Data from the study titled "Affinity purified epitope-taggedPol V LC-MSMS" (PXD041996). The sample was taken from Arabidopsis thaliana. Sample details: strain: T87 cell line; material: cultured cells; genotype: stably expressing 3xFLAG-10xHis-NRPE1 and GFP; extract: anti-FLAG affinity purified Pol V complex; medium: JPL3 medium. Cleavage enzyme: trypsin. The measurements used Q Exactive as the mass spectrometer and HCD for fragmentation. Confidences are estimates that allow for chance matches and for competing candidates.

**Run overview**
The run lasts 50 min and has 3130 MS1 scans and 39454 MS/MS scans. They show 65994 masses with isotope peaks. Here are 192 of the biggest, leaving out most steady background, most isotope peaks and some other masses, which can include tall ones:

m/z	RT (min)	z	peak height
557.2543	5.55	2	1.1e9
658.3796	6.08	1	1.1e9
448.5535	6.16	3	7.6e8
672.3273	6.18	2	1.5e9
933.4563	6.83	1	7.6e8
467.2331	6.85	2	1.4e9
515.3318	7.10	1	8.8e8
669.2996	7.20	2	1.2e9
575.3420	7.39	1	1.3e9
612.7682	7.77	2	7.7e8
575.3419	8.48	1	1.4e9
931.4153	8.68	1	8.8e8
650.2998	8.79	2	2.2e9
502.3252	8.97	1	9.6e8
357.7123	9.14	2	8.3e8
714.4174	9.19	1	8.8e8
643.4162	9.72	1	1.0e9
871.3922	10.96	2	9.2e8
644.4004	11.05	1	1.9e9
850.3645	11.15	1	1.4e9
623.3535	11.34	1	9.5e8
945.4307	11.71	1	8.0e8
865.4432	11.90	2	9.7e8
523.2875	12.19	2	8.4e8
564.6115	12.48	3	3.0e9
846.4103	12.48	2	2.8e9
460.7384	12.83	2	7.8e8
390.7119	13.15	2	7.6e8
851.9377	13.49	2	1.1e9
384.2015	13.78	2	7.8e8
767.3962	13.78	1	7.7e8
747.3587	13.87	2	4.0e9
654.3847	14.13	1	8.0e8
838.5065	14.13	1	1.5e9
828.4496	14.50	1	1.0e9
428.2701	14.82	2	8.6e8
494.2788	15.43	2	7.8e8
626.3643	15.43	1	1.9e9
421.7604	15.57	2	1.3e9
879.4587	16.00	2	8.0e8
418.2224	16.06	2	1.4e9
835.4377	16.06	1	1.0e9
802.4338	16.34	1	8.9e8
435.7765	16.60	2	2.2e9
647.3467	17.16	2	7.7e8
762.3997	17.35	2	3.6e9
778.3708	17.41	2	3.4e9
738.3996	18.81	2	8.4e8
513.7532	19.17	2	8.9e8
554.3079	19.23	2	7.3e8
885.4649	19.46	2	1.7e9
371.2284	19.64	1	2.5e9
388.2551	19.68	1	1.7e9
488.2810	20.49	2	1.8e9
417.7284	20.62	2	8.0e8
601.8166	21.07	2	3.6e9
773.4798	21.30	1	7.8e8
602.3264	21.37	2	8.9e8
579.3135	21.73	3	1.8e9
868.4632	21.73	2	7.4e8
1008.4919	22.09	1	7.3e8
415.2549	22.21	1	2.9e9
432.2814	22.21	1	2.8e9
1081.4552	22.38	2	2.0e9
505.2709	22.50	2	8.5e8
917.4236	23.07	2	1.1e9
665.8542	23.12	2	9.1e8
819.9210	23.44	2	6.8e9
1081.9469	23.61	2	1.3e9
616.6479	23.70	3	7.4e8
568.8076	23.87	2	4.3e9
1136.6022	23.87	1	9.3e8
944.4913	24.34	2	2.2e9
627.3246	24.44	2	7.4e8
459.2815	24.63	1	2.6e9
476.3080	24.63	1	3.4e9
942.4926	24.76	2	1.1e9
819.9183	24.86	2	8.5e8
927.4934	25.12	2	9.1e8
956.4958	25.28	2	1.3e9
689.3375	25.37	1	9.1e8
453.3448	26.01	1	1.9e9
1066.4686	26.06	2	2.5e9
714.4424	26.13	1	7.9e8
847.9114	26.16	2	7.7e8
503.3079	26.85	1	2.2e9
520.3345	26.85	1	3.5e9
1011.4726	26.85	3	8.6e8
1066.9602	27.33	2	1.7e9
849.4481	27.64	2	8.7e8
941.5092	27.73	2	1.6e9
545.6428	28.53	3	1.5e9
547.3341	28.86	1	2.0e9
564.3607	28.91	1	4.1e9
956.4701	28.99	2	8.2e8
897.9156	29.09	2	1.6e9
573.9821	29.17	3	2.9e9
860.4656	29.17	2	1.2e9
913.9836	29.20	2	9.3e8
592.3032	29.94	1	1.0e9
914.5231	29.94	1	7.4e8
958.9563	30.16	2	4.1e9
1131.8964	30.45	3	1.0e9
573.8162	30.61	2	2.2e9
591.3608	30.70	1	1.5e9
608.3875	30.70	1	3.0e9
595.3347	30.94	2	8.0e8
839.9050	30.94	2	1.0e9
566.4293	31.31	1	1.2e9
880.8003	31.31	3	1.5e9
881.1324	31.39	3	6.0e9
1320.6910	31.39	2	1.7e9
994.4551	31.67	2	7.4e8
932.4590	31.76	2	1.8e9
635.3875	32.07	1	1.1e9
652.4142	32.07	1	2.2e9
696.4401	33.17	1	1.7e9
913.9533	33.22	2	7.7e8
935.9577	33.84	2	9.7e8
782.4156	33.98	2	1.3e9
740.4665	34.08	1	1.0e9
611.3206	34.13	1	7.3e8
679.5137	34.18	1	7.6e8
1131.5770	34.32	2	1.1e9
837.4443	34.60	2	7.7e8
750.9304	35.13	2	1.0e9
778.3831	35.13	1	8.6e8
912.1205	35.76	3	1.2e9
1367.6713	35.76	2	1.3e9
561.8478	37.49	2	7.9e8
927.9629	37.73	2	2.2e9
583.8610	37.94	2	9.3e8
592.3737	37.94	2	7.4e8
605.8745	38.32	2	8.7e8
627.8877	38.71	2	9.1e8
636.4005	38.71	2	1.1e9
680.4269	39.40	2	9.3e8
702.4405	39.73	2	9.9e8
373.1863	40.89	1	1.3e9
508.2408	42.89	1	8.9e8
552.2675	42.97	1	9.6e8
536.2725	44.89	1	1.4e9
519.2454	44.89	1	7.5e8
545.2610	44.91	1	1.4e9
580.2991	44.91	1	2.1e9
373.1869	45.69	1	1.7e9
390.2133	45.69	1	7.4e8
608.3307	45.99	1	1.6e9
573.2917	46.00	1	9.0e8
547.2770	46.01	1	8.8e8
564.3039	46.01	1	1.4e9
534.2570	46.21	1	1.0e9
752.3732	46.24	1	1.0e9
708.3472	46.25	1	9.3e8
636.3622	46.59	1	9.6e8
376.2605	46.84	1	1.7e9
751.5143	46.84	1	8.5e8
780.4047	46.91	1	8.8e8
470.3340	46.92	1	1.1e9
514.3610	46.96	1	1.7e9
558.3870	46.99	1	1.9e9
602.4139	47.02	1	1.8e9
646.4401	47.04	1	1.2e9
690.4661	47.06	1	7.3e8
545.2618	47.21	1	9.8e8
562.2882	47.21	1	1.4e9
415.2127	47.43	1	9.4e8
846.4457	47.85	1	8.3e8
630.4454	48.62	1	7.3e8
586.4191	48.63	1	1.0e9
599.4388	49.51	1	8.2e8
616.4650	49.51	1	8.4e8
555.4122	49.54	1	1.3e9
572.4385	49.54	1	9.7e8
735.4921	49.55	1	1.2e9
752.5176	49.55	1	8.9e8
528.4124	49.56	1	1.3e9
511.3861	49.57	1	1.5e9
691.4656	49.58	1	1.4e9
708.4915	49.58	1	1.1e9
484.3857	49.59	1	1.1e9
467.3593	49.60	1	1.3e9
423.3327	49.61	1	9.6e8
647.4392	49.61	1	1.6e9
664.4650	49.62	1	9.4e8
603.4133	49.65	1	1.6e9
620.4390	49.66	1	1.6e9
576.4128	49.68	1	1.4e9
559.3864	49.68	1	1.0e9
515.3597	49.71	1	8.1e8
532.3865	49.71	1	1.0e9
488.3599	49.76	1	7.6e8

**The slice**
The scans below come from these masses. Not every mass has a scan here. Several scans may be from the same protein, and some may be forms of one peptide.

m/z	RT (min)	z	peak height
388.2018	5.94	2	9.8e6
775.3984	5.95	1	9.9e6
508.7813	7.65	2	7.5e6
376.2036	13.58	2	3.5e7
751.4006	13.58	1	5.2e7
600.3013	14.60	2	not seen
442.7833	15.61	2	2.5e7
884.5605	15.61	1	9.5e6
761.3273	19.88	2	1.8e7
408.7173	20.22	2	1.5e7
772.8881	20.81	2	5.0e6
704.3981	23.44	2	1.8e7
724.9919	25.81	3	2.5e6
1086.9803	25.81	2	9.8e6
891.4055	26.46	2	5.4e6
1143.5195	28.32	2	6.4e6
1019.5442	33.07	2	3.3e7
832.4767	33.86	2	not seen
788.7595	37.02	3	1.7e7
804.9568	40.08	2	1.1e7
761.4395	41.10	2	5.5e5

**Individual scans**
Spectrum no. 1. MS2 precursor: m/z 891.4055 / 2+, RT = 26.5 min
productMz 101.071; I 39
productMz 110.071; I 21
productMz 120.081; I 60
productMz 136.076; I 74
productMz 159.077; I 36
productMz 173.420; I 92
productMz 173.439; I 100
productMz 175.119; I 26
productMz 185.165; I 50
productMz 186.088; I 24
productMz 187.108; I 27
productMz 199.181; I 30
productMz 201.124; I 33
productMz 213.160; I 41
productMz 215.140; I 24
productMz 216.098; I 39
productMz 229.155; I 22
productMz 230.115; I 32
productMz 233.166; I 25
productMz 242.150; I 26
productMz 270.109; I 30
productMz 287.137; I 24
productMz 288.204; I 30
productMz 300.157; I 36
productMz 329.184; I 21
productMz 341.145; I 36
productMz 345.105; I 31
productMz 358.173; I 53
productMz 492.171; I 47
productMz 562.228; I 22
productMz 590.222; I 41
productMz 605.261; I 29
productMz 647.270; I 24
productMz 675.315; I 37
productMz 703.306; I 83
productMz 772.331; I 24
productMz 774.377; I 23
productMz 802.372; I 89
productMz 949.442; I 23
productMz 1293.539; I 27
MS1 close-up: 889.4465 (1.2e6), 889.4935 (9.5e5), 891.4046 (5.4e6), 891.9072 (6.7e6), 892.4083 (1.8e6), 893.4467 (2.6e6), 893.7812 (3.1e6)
Peaks accounted for: b5 590.222 | b6 +L 703.306 | b7 +V 802.372 | b8 +F 949.442 | b11 +NDD 1293.539 | b11++ 647.270 | y3-H2O 230.115 | y4-H2O 358.173 | a5 562.228 | a6 675.315 | a7 774.377 | internal QGT 287.137 | internal NDD 345.105 | internal FNDD 492.171 | immonium Q 101.071 | immonium H 110.071 | immonium F 120.081 | immonium Y 136.076
Top hit: YSDSHLVFNDDIQGTA (0.90)
Source protein: NADP-dependent malic enzyme 2 (NADP-ME2, Q9LYG3)

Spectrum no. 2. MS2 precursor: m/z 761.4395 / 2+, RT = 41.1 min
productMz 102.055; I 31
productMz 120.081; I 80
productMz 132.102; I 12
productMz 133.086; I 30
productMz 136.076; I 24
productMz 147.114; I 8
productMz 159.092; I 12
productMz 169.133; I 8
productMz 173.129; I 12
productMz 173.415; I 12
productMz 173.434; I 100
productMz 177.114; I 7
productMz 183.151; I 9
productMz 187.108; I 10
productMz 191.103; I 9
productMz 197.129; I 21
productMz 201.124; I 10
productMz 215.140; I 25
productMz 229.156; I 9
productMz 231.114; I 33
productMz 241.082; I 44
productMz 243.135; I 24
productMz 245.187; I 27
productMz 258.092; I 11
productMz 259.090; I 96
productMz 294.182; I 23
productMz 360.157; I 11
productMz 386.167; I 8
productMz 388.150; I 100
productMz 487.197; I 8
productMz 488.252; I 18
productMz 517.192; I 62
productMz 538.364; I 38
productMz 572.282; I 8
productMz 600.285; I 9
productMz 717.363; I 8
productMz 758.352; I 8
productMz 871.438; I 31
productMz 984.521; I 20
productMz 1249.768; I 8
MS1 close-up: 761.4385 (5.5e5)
Peaks accounted for: y1 +L 132.102 | y2 +I 245.187 | y5 +PPV 538.364 | b4 487.197 | b5 +L 600.285 | b7 +TG 758.352 | b8 +L 871.438 | b9 +L 984.521 | immonium Y 136.076
Top hit: DAHYLTGLLPPVIL (0.99)
Source protein: NADP-dependent malic enzyme 2 (NADP-ME2, Q9LYG3)

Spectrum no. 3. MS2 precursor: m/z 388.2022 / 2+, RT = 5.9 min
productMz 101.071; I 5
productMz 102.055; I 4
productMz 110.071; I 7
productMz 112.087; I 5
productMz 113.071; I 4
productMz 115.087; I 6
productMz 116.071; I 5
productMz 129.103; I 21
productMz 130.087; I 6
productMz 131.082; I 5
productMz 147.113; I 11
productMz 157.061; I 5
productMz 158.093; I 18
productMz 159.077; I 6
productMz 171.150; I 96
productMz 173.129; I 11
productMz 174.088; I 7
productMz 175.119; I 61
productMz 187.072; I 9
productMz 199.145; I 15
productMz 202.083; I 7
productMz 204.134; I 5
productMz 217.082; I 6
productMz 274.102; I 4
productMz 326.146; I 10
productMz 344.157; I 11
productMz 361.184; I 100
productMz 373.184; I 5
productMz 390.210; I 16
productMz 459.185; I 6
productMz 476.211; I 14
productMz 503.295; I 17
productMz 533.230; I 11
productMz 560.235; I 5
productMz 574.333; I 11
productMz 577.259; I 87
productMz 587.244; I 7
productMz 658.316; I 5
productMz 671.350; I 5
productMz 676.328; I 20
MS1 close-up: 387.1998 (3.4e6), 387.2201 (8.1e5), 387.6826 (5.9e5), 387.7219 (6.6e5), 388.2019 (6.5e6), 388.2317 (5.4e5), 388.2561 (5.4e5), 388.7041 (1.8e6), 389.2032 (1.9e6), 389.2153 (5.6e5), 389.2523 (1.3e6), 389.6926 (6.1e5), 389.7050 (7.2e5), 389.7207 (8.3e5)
Peaks accounted for: y1 +R 175.119 | y3 +GE 361.184 | y4 +D 476.211 | y5 +T 577.259 | y6 +V 676.328 | b2 +VV 199.145 | y1-NH3 158.093 | y3-NH3 344.157 | y4-NH3 459.185 | y5-NH3 560.235 | y6-H2O 658.316 | a2 171.150 | internal GE-CO 159.077 | internal GE 187.072 | internal TD 217.082 | internal TDG 274.102 | immonium E 102.055 | immonium R-NH3 112.087
Top hit: VVTDGER (0.99)
Source protein: NADP-dependent malic enzyme 2 (NADP-ME2, Q9LYG3) (or a close relative)

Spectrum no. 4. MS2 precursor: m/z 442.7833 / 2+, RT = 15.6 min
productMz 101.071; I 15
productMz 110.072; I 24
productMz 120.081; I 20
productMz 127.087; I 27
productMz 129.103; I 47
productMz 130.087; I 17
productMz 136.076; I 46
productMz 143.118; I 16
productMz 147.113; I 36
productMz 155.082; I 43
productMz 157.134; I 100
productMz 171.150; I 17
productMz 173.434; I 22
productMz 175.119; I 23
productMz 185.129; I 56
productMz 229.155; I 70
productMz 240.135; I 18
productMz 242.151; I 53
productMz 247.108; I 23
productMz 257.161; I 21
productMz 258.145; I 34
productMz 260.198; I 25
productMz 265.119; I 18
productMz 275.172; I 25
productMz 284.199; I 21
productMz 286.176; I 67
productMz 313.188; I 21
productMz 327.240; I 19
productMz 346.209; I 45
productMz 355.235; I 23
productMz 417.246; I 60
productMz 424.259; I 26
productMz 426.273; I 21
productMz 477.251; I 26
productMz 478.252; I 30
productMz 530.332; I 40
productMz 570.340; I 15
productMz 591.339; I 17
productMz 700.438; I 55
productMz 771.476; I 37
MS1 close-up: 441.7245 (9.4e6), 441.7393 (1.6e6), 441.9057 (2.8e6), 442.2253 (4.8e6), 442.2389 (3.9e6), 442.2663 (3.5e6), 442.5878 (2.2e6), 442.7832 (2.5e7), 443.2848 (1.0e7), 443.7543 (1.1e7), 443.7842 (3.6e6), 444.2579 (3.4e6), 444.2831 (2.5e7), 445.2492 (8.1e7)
Peaks accounted for: y1 +K 147.113 | y2 +Q 275.172 | y3 +A 346.209 | y4 +A 417.246 | y5 +I 530.332 | y7 +GL 700.438 | y8 +A 771.476 | b2 +LA 185.129 | b3 +G 242.151 | b4 +L 355.235 | y1-H2O 129.103 | y1-NH3 130.087 | y2-H2O 257.161 | y2-NH3 258.145 | a2 157.134 | a4 327.240 | internal GLI 284.199 | immonium Q 101.071
Top hit: LAGLIAAQK (0.99)
Source protein: NADP-dependent malic enzyme 2 (NADP-ME2, Q9LYG3) (or a close relative)

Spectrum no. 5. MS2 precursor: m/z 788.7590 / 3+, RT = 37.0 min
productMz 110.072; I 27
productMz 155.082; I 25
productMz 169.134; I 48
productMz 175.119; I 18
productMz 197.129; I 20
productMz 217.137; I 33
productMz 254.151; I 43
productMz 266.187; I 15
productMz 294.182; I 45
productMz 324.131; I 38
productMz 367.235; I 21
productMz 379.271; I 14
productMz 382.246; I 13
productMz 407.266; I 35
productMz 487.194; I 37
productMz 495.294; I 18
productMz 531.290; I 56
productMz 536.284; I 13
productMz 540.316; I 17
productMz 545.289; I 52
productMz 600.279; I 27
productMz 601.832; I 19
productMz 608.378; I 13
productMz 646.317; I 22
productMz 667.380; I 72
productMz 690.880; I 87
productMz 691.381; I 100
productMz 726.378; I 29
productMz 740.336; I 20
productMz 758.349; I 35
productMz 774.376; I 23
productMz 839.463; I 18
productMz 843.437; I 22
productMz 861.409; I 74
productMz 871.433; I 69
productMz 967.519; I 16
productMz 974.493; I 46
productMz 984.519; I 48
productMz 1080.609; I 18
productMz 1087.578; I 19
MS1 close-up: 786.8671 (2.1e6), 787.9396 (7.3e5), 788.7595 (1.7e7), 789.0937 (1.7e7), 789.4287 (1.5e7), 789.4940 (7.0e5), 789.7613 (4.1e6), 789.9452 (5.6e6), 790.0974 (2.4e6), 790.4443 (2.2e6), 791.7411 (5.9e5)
Compared with scan 2, the neutral mass is about 842.39 Da heavier. Shared peaks include scan 2's b4, b5, b7, b8 and b9. Moved by the same mass: scan 2's y1 to 974.493 (y8 here), y2 to 1087.578 (y9 here).
Peaks accounted for: y1 +R 175.119 | y4 +VQE 531.290 | y5 +D 646.317 | y6 +Q 774.376 | y7 +S 861.409 | y8 +L 974.493 | y9 +I 1087.578 | y12++ +PPV 690.880 | b3 +DAH 324.131 | b4 +Y 487.194 | b5 +L 600.279 | b7 +TG 758.349 | b8 +L 871.433 | b9 +L 984.519 | b7-H2O 740.336 | a8 843.437 | internal PV-CO 169.134 | internal PV 197.129 | internal PPV 294.182 | internal LPPV 407.266 | immonium H 110.072 | y12++ isotope 691.381
Top hit: DAHYLTGLLPPVILSQDVQER (0.99)
Source protein: NADP-dependent malic enzyme 2 (NADP-ME2, Q9LYG3)

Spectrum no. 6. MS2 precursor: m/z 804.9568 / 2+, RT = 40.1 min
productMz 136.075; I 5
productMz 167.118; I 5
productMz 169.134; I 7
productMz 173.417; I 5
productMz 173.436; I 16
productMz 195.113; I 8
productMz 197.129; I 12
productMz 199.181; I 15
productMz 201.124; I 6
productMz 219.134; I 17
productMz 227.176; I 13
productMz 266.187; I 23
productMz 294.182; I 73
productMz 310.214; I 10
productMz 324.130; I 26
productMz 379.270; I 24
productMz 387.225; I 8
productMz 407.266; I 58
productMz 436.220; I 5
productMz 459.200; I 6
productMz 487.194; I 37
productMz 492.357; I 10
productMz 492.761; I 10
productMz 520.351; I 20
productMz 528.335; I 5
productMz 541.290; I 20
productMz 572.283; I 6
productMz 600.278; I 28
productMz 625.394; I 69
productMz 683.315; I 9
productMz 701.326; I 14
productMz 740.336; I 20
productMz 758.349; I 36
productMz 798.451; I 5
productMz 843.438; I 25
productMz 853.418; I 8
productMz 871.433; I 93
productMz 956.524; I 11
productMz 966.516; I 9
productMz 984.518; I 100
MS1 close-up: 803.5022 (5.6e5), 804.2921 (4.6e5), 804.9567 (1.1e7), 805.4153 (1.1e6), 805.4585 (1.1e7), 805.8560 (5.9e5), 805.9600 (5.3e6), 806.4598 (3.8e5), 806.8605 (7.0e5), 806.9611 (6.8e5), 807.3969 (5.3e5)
Relative to scan 2, this peptide measures about 87.03 Da heavier. Recurring here: scan 2's b4, b5, b7, b8 and b9. Shifted by that mass: scan 2's y1 to 219.134 (y2 here), y5 to 625.394 (y6 here).
Peaks accounted for: y2 +LS 219.134 | y5 +PVI 528.335 | y6 +P 625.394 | b3 +DAH 324.130 | b4 +Y 487.194 | b5 +L 600.278 | b6 +T 701.326 | b7 +G 758.349 | b8 +L 871.433 | b8++ 436.220 | b9 +L 984.518 | b9++ 492.761 | b10++ +P 541.290 | y2-H2O 201.124 | b6-H2O 683.315 | b7-H2O 740.336 | b8-H2O 853.418 | a4 459.200 | a5 572.283 | a8 843.438 | a9 956.524 | internal PP-CO 167.118 | internal PV-CO 169.134 | internal PP 195.113 | internal PV 197.129 | internal LL-CO 199.181 | internal LL 227.176 | internal PPV 294.182 | internal PVI 310.214 | internal LPPV 407.266 | internal PPVIL 520.351 | immonium Y 136.075
Top hit: DAHYLTGLLPPVILS (0.99)
Source protein: NADP-dependent malic enzyme 2 (NADP-ME2, Q9LYG3)

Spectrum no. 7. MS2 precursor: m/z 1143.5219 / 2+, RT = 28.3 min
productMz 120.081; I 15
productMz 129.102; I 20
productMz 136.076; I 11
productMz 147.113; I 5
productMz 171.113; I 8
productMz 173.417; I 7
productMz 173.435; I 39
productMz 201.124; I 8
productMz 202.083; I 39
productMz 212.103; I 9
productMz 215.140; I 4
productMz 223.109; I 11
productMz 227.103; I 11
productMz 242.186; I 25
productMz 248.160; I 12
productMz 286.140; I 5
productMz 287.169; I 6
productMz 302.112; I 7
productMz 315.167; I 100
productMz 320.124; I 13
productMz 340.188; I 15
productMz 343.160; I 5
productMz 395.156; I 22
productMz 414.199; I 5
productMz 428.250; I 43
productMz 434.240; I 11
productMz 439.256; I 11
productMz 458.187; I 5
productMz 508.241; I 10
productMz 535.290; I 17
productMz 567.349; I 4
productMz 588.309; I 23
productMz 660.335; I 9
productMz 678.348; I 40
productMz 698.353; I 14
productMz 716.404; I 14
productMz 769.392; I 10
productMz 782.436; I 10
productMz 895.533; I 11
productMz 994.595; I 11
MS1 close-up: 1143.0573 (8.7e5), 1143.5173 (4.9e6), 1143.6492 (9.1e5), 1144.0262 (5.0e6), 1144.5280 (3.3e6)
Peaks accounted for: y1 +K 147.113 | y2 +T 248.160 | y3 +W 434.240 | y4 +T 535.290 | y5 +Y 698.353 | y6 +A 769.392 | b2 +LS 201.124 | b3 +N 315.167 | y1-H2O 129.102 | a3 287.169 | internal PTS 286.140 | internal PTSQ 414.199 | immonium Y 136.076
Top hit: LSNPTSQAEC(+57.02)TAEQAYTWTK (0.90)
Source protein: NADP-dependent malic enzyme 2 (NADP-ME2, Q9LYG3)

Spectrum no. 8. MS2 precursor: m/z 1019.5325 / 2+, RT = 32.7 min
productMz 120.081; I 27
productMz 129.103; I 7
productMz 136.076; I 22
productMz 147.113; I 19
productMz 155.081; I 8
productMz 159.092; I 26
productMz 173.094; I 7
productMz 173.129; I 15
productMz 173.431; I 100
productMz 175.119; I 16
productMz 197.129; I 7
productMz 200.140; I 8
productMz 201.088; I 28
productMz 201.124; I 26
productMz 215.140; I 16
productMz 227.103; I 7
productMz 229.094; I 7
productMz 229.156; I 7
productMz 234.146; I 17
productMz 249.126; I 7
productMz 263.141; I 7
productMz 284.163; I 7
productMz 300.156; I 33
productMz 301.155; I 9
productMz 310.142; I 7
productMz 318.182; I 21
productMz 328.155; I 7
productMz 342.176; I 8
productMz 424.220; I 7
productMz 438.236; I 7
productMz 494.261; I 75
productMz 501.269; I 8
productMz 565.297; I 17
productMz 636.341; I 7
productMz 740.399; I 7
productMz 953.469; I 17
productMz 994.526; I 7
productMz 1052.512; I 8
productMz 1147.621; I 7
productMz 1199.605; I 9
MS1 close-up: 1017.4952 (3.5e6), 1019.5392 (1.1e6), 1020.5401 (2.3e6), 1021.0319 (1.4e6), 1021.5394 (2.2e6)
Peaks accounted for: y1 +K 147.113 | y2 +S 234.146 | y4 +PY 494.261 | y5 +A 565.297 | y6 +A 636.341 | y9 +TSE 953.469 | y10 +V 1052.512 | y11 +F 1199.605 | b2 +AE 201.088 | b3 +V 300.156 | b7 740.399 | y1-H2O 129.103 | a2 173.094 | internal VT-CO 173.129 | internal VT 201.124 | internal NN 229.094 | internal NNL 342.176 | immonium F 120.081 | immonium Y 136.076
Top hit: AEVVNNLVFVTSEAAPYSK (0.99)
Source protein: Starch synthase 1, chloroplastic/amyloplastic (SS1, Q9FNF2)

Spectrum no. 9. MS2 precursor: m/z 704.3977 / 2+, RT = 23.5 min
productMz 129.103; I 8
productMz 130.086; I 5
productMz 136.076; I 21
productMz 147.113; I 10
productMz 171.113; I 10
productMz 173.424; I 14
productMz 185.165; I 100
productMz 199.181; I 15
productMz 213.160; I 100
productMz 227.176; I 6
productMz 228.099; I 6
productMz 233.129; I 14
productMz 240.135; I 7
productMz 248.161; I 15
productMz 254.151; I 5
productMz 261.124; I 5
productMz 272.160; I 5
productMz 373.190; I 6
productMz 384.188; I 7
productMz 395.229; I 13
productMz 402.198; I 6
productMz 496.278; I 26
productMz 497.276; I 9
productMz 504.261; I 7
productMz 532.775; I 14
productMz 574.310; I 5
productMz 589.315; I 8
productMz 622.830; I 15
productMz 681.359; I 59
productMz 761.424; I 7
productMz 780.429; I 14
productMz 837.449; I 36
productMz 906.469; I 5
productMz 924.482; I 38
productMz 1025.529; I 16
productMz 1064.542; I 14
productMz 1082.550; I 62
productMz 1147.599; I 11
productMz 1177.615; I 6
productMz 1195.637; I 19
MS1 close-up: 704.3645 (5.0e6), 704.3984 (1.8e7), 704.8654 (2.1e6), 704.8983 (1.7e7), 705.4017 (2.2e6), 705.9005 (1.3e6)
Peaks accounted for: y1 +K 147.113 | y2 +T 248.161 | y3 +F 395.229 | y4 +T 496.278 | y6 +GQ 681.359 | y7 +V 780.429 | y8 +G 837.449 | y9 +S 924.482 | y10 +T 1025.529 | y11 +G 1082.550 | y12 +I 1195.637 | b2 +VL 213.160 | y1-H2O 129.103 | y1-NH3 130.086 | y9-H2O 906.469 | y10-H2O++ 504.261 | y11-H2O 1064.542 | y11-H2O++ 532.775 | y12-H2O 1177.615 | y12-H2O++ 589.315 | a2 185.165 | internal IG 171.113 | internal LI-CO 199.181 | internal LI 227.176 | internal IGT-H2O 254.151 | internal IGT 272.160
Top hit: VLIGTSGVGQTFTK (0.99)
Source protein: NADP-dependent malic enzyme 2 (NADP-ME2, Q9LYG3)

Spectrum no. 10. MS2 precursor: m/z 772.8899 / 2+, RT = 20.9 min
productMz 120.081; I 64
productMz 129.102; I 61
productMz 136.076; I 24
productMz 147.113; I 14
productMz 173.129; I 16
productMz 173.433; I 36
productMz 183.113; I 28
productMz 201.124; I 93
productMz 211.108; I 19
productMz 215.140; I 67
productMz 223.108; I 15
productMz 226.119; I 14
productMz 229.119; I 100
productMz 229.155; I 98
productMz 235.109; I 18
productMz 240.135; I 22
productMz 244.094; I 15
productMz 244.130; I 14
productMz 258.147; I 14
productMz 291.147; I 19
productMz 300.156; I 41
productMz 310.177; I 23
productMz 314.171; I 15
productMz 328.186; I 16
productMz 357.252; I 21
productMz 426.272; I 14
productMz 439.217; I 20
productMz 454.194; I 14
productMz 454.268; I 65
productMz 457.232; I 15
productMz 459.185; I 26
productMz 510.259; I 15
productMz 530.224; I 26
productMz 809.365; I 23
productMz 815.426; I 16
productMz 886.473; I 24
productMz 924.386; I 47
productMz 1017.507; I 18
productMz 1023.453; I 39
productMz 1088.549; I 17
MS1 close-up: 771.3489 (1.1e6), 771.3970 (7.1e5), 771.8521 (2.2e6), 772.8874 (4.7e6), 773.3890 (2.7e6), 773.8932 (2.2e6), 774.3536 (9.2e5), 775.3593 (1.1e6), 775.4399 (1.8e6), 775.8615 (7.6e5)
Peaks accounted for: y2 +PL 229.155 | y3 +K 357.252 | y7 815.426 | y8 +A 886.473 | y9 +M 1017.507 | y10 +A 1088.549 | b2 +EV 229.119 | b3 +V 328.186 | b4 +E 457.232 | b2-H2O 211.108 | b3-H2O 310.177 | b4-H2O 439.217 | b5-H2O 510.259 | a2 201.124 | internal VEA 300.156 | internal TNNE 459.185
Top hit: EVVEAMATNNEKPL (0.99)
Source protein: NADP-dependent malic enzyme 2 (NADP-ME2, Q9LYG3)

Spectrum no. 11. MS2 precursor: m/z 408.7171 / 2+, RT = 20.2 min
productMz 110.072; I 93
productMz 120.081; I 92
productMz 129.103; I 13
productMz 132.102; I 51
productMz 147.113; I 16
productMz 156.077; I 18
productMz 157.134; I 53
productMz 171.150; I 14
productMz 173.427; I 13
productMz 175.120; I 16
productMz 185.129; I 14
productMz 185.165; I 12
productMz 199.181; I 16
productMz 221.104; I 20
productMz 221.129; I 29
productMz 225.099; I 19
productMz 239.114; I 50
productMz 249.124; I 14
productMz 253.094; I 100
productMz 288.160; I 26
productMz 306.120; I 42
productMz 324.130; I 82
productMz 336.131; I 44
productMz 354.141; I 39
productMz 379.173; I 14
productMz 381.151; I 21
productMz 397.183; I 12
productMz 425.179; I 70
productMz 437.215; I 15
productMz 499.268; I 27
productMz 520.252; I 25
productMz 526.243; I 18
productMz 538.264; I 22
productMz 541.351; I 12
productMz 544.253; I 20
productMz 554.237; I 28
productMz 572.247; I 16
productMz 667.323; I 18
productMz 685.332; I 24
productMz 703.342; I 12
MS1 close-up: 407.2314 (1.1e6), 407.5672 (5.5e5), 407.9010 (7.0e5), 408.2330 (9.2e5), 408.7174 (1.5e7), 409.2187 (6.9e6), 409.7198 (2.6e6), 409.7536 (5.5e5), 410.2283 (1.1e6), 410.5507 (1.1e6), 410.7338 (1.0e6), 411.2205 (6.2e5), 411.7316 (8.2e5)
Peaks accounted for: y1 +L 132.102 | y6 703.342 | b2 +LA 185.129 | b4 +DH 437.215 | b5 +T 538.264 | b6 +F 685.332 | y4-H2O 499.268 | b5-H2O 520.252 | b6-H2O 667.323 | a2 157.134 | internal ADH 324.130 | internal DHT-H2O 336.131 | internal DHT 354.141 | internal ADHT 425.179 | immonium H 110.072 | immonium F 120.081
Top hit: LADHTFL (0.98)
Source protein: NADP-dependent malic enzyme 2 (NADP-ME2, Q9LYG3) (or a close relative)

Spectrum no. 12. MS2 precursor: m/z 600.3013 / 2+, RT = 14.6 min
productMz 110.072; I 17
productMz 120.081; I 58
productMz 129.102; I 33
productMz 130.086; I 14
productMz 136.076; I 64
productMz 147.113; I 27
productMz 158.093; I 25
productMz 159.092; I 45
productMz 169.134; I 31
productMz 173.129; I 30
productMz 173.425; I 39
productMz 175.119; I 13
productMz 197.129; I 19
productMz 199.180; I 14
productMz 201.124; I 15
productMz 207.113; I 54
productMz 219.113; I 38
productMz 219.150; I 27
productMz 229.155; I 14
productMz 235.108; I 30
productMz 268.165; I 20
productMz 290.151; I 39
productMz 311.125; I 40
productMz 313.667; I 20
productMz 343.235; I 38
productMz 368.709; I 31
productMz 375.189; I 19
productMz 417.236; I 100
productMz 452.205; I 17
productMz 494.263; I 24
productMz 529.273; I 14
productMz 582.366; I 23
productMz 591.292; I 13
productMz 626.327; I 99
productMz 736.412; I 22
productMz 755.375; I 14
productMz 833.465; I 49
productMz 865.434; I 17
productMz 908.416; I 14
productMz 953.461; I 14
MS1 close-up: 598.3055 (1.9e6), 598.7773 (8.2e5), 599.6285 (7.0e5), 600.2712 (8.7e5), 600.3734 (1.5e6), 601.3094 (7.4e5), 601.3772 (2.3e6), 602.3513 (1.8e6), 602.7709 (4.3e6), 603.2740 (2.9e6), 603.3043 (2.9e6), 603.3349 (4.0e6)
Against scan 8, this peptide measures about 838.46 Da lighter. Recurring here: scan 8's y1, y4 and y9.
Peaks accounted for: y1 +K 147.113 | y4 +PYS 494.263 | y9 953.461 | y1-H2O 129.102 | y1-NH3 130.086 | a2 219.150 | precursor-H2O++ 591.292 | immonium F 120.081 | immonium Y 136.076
Top hit: FVTSEAAPYSK (0.60)
Source protein: Starch synthase 1, chloroplastic/amyloplastic (SS1, Q9FNF2), if the peptide is right

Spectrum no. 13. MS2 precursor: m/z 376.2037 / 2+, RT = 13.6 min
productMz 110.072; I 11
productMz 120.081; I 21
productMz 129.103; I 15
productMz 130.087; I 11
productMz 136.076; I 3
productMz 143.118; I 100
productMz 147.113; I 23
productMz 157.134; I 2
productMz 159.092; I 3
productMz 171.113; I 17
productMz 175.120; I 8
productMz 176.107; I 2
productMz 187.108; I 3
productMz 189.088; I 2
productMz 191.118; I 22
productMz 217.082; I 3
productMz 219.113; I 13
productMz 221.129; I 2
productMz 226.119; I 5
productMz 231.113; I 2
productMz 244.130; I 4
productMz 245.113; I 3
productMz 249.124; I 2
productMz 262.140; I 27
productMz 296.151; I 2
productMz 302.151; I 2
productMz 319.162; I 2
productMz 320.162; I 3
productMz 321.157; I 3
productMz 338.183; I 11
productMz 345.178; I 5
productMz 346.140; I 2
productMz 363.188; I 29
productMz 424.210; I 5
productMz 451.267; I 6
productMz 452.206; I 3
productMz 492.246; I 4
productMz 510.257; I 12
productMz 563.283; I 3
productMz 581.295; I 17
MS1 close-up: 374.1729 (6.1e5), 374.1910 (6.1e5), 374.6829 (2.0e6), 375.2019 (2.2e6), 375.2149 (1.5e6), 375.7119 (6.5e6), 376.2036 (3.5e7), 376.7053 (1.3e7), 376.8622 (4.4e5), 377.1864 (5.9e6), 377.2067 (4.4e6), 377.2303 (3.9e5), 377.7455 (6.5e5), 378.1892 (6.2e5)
Peaks accounted for: y1 +K 147.113 | y2 +D 262.140 | y3 +T 363.188 | y4 +F 510.257 | y5 +A 581.295 | b2 +GL 171.113 | y1-H2O 129.103 | y1-NH3 130.087 | y2-H2O 244.130 | y2-NH3 245.113 | y3-H2O 345.178 | y4-H2O 492.246 | y5-H2O 563.283 | a2 143.118 | internal TD-CO 189.088 | internal AF-CO 191.118 | internal TD 217.082 | internal AF 219.113 | internal FT-CO 221.129 | internal FT-H2O 231.113 | internal FT 249.124 | internal AFT-H2O 302.151 | internal AFT 320.162 | immonium F 120.081
Top hit: GLAFTDK (0.99)
Source protein: NADP-dependent malic enzyme 2 (NADP-ME2, Q9LYG3) (or a close relative)

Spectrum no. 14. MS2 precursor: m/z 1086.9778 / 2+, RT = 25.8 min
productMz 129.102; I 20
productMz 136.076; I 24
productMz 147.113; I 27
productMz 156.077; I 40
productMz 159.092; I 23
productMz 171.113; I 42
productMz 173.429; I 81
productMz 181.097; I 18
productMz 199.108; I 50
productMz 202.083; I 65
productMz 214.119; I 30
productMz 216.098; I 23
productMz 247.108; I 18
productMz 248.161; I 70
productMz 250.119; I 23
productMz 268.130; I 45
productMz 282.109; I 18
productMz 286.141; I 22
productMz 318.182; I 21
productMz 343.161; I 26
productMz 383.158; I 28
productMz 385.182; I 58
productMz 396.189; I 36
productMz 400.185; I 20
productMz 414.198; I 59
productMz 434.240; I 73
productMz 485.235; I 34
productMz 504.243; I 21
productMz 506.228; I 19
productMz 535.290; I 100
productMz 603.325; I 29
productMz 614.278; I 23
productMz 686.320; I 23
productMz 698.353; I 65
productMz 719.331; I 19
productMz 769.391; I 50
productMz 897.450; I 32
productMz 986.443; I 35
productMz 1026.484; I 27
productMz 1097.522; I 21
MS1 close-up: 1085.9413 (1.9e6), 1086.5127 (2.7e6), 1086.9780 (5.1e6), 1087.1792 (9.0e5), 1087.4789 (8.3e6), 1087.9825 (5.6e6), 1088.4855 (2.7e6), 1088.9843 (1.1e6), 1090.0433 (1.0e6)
Against scan 7, the neutral mass is about 113.09 Da lighter. Shared peaks include that scan's y1, y2, y3, y4, y5 and y6. Shifted by that mass: scan 7's b3 to 202.083 (b2 here).
Peaks accounted for: y1 +K 147.113 | y2 +T 248.161 | y3 +W 434.240 | y4 +T 535.290 | y5 +Y 698.353 | y6 +A 769.391 | y7 +Q 897.450 | y8 +E 1026.484 | y9 +A 1097.522 | y17++ 986.443 | b2 +SN 202.083 | b4 +PT 400.185 | y1-H2O 129.102 | b3-NH3 282.109 | b4-NH3 383.158 | internal PT-CO 171.113 | internal PT-H2O 181.097 | internal PT 199.108 | internal SQ 216.098 | internal PTS-H2O 268.130 | internal PTS 286.141 | internal PTSQ 414.198 | internal PTSQA 485.235 | internal PTSQAE 614.278 | immonium Y 136.076 | immonium W 159.092
Top hit: SNPTSQAEC(+57.02)TAEQAYTWTK (0.99)
Source protein: NADP-dependent malic enzyme 2 (NADP-ME2, Q9LYG3)

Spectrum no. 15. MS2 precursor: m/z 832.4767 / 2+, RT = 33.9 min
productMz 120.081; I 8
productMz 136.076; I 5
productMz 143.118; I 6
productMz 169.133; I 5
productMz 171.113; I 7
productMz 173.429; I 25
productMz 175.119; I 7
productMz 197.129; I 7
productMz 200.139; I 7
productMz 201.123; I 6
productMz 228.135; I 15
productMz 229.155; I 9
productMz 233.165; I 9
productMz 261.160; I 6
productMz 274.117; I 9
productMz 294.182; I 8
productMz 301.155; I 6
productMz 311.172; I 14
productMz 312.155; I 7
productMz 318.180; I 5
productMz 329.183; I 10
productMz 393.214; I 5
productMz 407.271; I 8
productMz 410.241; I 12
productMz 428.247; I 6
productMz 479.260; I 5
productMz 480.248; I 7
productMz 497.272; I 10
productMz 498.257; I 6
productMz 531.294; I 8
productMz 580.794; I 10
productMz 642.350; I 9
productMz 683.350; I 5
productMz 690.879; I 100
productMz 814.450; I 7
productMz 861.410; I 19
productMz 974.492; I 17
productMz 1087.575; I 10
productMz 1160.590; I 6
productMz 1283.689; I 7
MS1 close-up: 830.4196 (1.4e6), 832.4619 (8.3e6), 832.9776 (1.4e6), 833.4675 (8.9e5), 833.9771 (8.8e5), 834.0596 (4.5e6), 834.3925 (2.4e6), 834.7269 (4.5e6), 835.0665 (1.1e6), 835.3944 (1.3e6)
Compared with scan 5, this peptide measures about 700.32 Da lighter. Shared peaks include that scan's y1, y4, y7, y8, y9 and y12++. Moved by the same mass: scan 5's b8 to 171.113 (b2 here).
Peaks accounted for: y1 +R 175.119 | y4 +VQE 531.294 | y7 +SQD 861.410 | y8 +L 974.492 | y9 +I 1087.575 | y11 +PV 1283.689 | y11++ 642.350 | y12++ +P 690.879 | b2 +GL 171.113 | a2 143.118 | internal PV-CO 169.133 | internal PV 197.129 | internal VQ-CO 200.139 | internal LS 201.123 | internal VQ 228.135 | internal PPV 294.182 | internal LSQ-H2O 311.172 | internal LSQ 329.183
Top hit: GLLPPVILSQDVQER (0.99)
Source protein: NADP-dependent malic enzyme 2 (NADP-ME2, Q9LYG3)

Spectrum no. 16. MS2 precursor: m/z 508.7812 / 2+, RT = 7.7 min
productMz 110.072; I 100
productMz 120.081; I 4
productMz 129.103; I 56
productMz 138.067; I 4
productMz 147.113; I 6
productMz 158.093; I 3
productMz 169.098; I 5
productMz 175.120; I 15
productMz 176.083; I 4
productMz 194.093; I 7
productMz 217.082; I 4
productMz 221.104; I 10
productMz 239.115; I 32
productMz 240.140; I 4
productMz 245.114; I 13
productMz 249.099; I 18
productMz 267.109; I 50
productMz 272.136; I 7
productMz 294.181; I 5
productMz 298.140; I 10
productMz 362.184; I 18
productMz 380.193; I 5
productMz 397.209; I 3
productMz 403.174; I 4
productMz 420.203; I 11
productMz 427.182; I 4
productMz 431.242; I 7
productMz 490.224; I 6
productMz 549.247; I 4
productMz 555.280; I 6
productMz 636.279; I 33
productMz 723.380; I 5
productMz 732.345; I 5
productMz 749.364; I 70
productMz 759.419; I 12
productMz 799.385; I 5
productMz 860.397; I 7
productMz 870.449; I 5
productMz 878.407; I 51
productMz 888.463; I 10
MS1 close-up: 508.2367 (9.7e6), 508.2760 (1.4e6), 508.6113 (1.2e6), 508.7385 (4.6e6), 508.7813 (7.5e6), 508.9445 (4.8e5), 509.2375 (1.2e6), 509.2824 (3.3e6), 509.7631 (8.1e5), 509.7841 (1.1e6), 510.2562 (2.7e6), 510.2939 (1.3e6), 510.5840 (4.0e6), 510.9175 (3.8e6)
Peaks accounted for: y1 +K 147.113 | y2 +F 294.181 | y3 +H 431.242 | y6 +SLQ 759.419 | y7 +E 888.463 | b6 723.380 | b7 +F 870.449 | y1-H2O 129.103 | immonium H 110.072 | immonium F 120.081
Top hit: KESLQHFK (0.90); alternatively KESIQHFK (0.05)
Source protein: NADP-dependent malic enzyme 2 (NADP-ME2, Q9LYG3) (or a close relative)

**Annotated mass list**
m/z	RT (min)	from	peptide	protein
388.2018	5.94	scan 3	VVTDGER	NADP-ME2 (or a close relative)
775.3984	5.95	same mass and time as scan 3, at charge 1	VVTDGER	NADP-ME2 (or a close relative)
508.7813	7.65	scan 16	KESLQHFK	NADP-ME2 (or a close relative)
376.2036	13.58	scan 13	GLAFTDK	NADP-ME2 (or a close relative)
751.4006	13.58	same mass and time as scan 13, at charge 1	GLAFTDK	NADP-ME2 (or a close relative)
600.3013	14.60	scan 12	FVTSEAAPYSK (uncertain)	SS1, if the peptide is right
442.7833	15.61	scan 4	LAGLIAAQK	NADP-ME2 (or a close relative)
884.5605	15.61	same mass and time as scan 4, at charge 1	LAGLIAAQK	NADP-ME2 (or a close relative)
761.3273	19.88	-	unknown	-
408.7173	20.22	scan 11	LADHTFL	NADP-ME2 (or a close relative)
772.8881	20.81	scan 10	EVVEAMATNNEKPL	NADP-ME2
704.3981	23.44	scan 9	VLIGTSGVGQTFTK	NADP-ME2
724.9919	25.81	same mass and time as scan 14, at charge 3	SNPTSQAEC(+57.02)TAEQAYTWTK	NADP-ME2
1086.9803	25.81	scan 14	SNPTSQAEC(+57.02)TAEQAYTWTK	NADP-ME2
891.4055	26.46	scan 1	YSDSHLVFNDDIQGTA	NADP-ME2
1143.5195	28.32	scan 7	LSNPTSQAEC(+57.02)TAEQAYTWTK	NADP-ME2
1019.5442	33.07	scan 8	AEVVNNLVFVTSEAAPYSK	SS1
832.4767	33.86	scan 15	GLLPPVILSQDVQER	NADP-ME2
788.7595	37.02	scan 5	DAHYLTGLLPPVILSQDVQER	NADP-ME2
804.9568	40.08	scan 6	DAHYLTGLLPPVILS	NADP-ME2
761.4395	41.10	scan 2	DAHYLTGLLPPVIL	NADP-ME2

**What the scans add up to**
- Scans 1, 2, 3, 4, 5, 6, 7, 9, 10, 11, 13, 14, 15 and 16: 14 peptides of NADP-dependent malic enzyme 2 (NADP-ME2, Q9LYG3). These scans cover residues 61-67, 70-90, 183-189, 293-308, 312-320, 326-332, 380-387, 411-438 and 442-461 of its 588 residues. 5 of the peptides could also come from a close relative.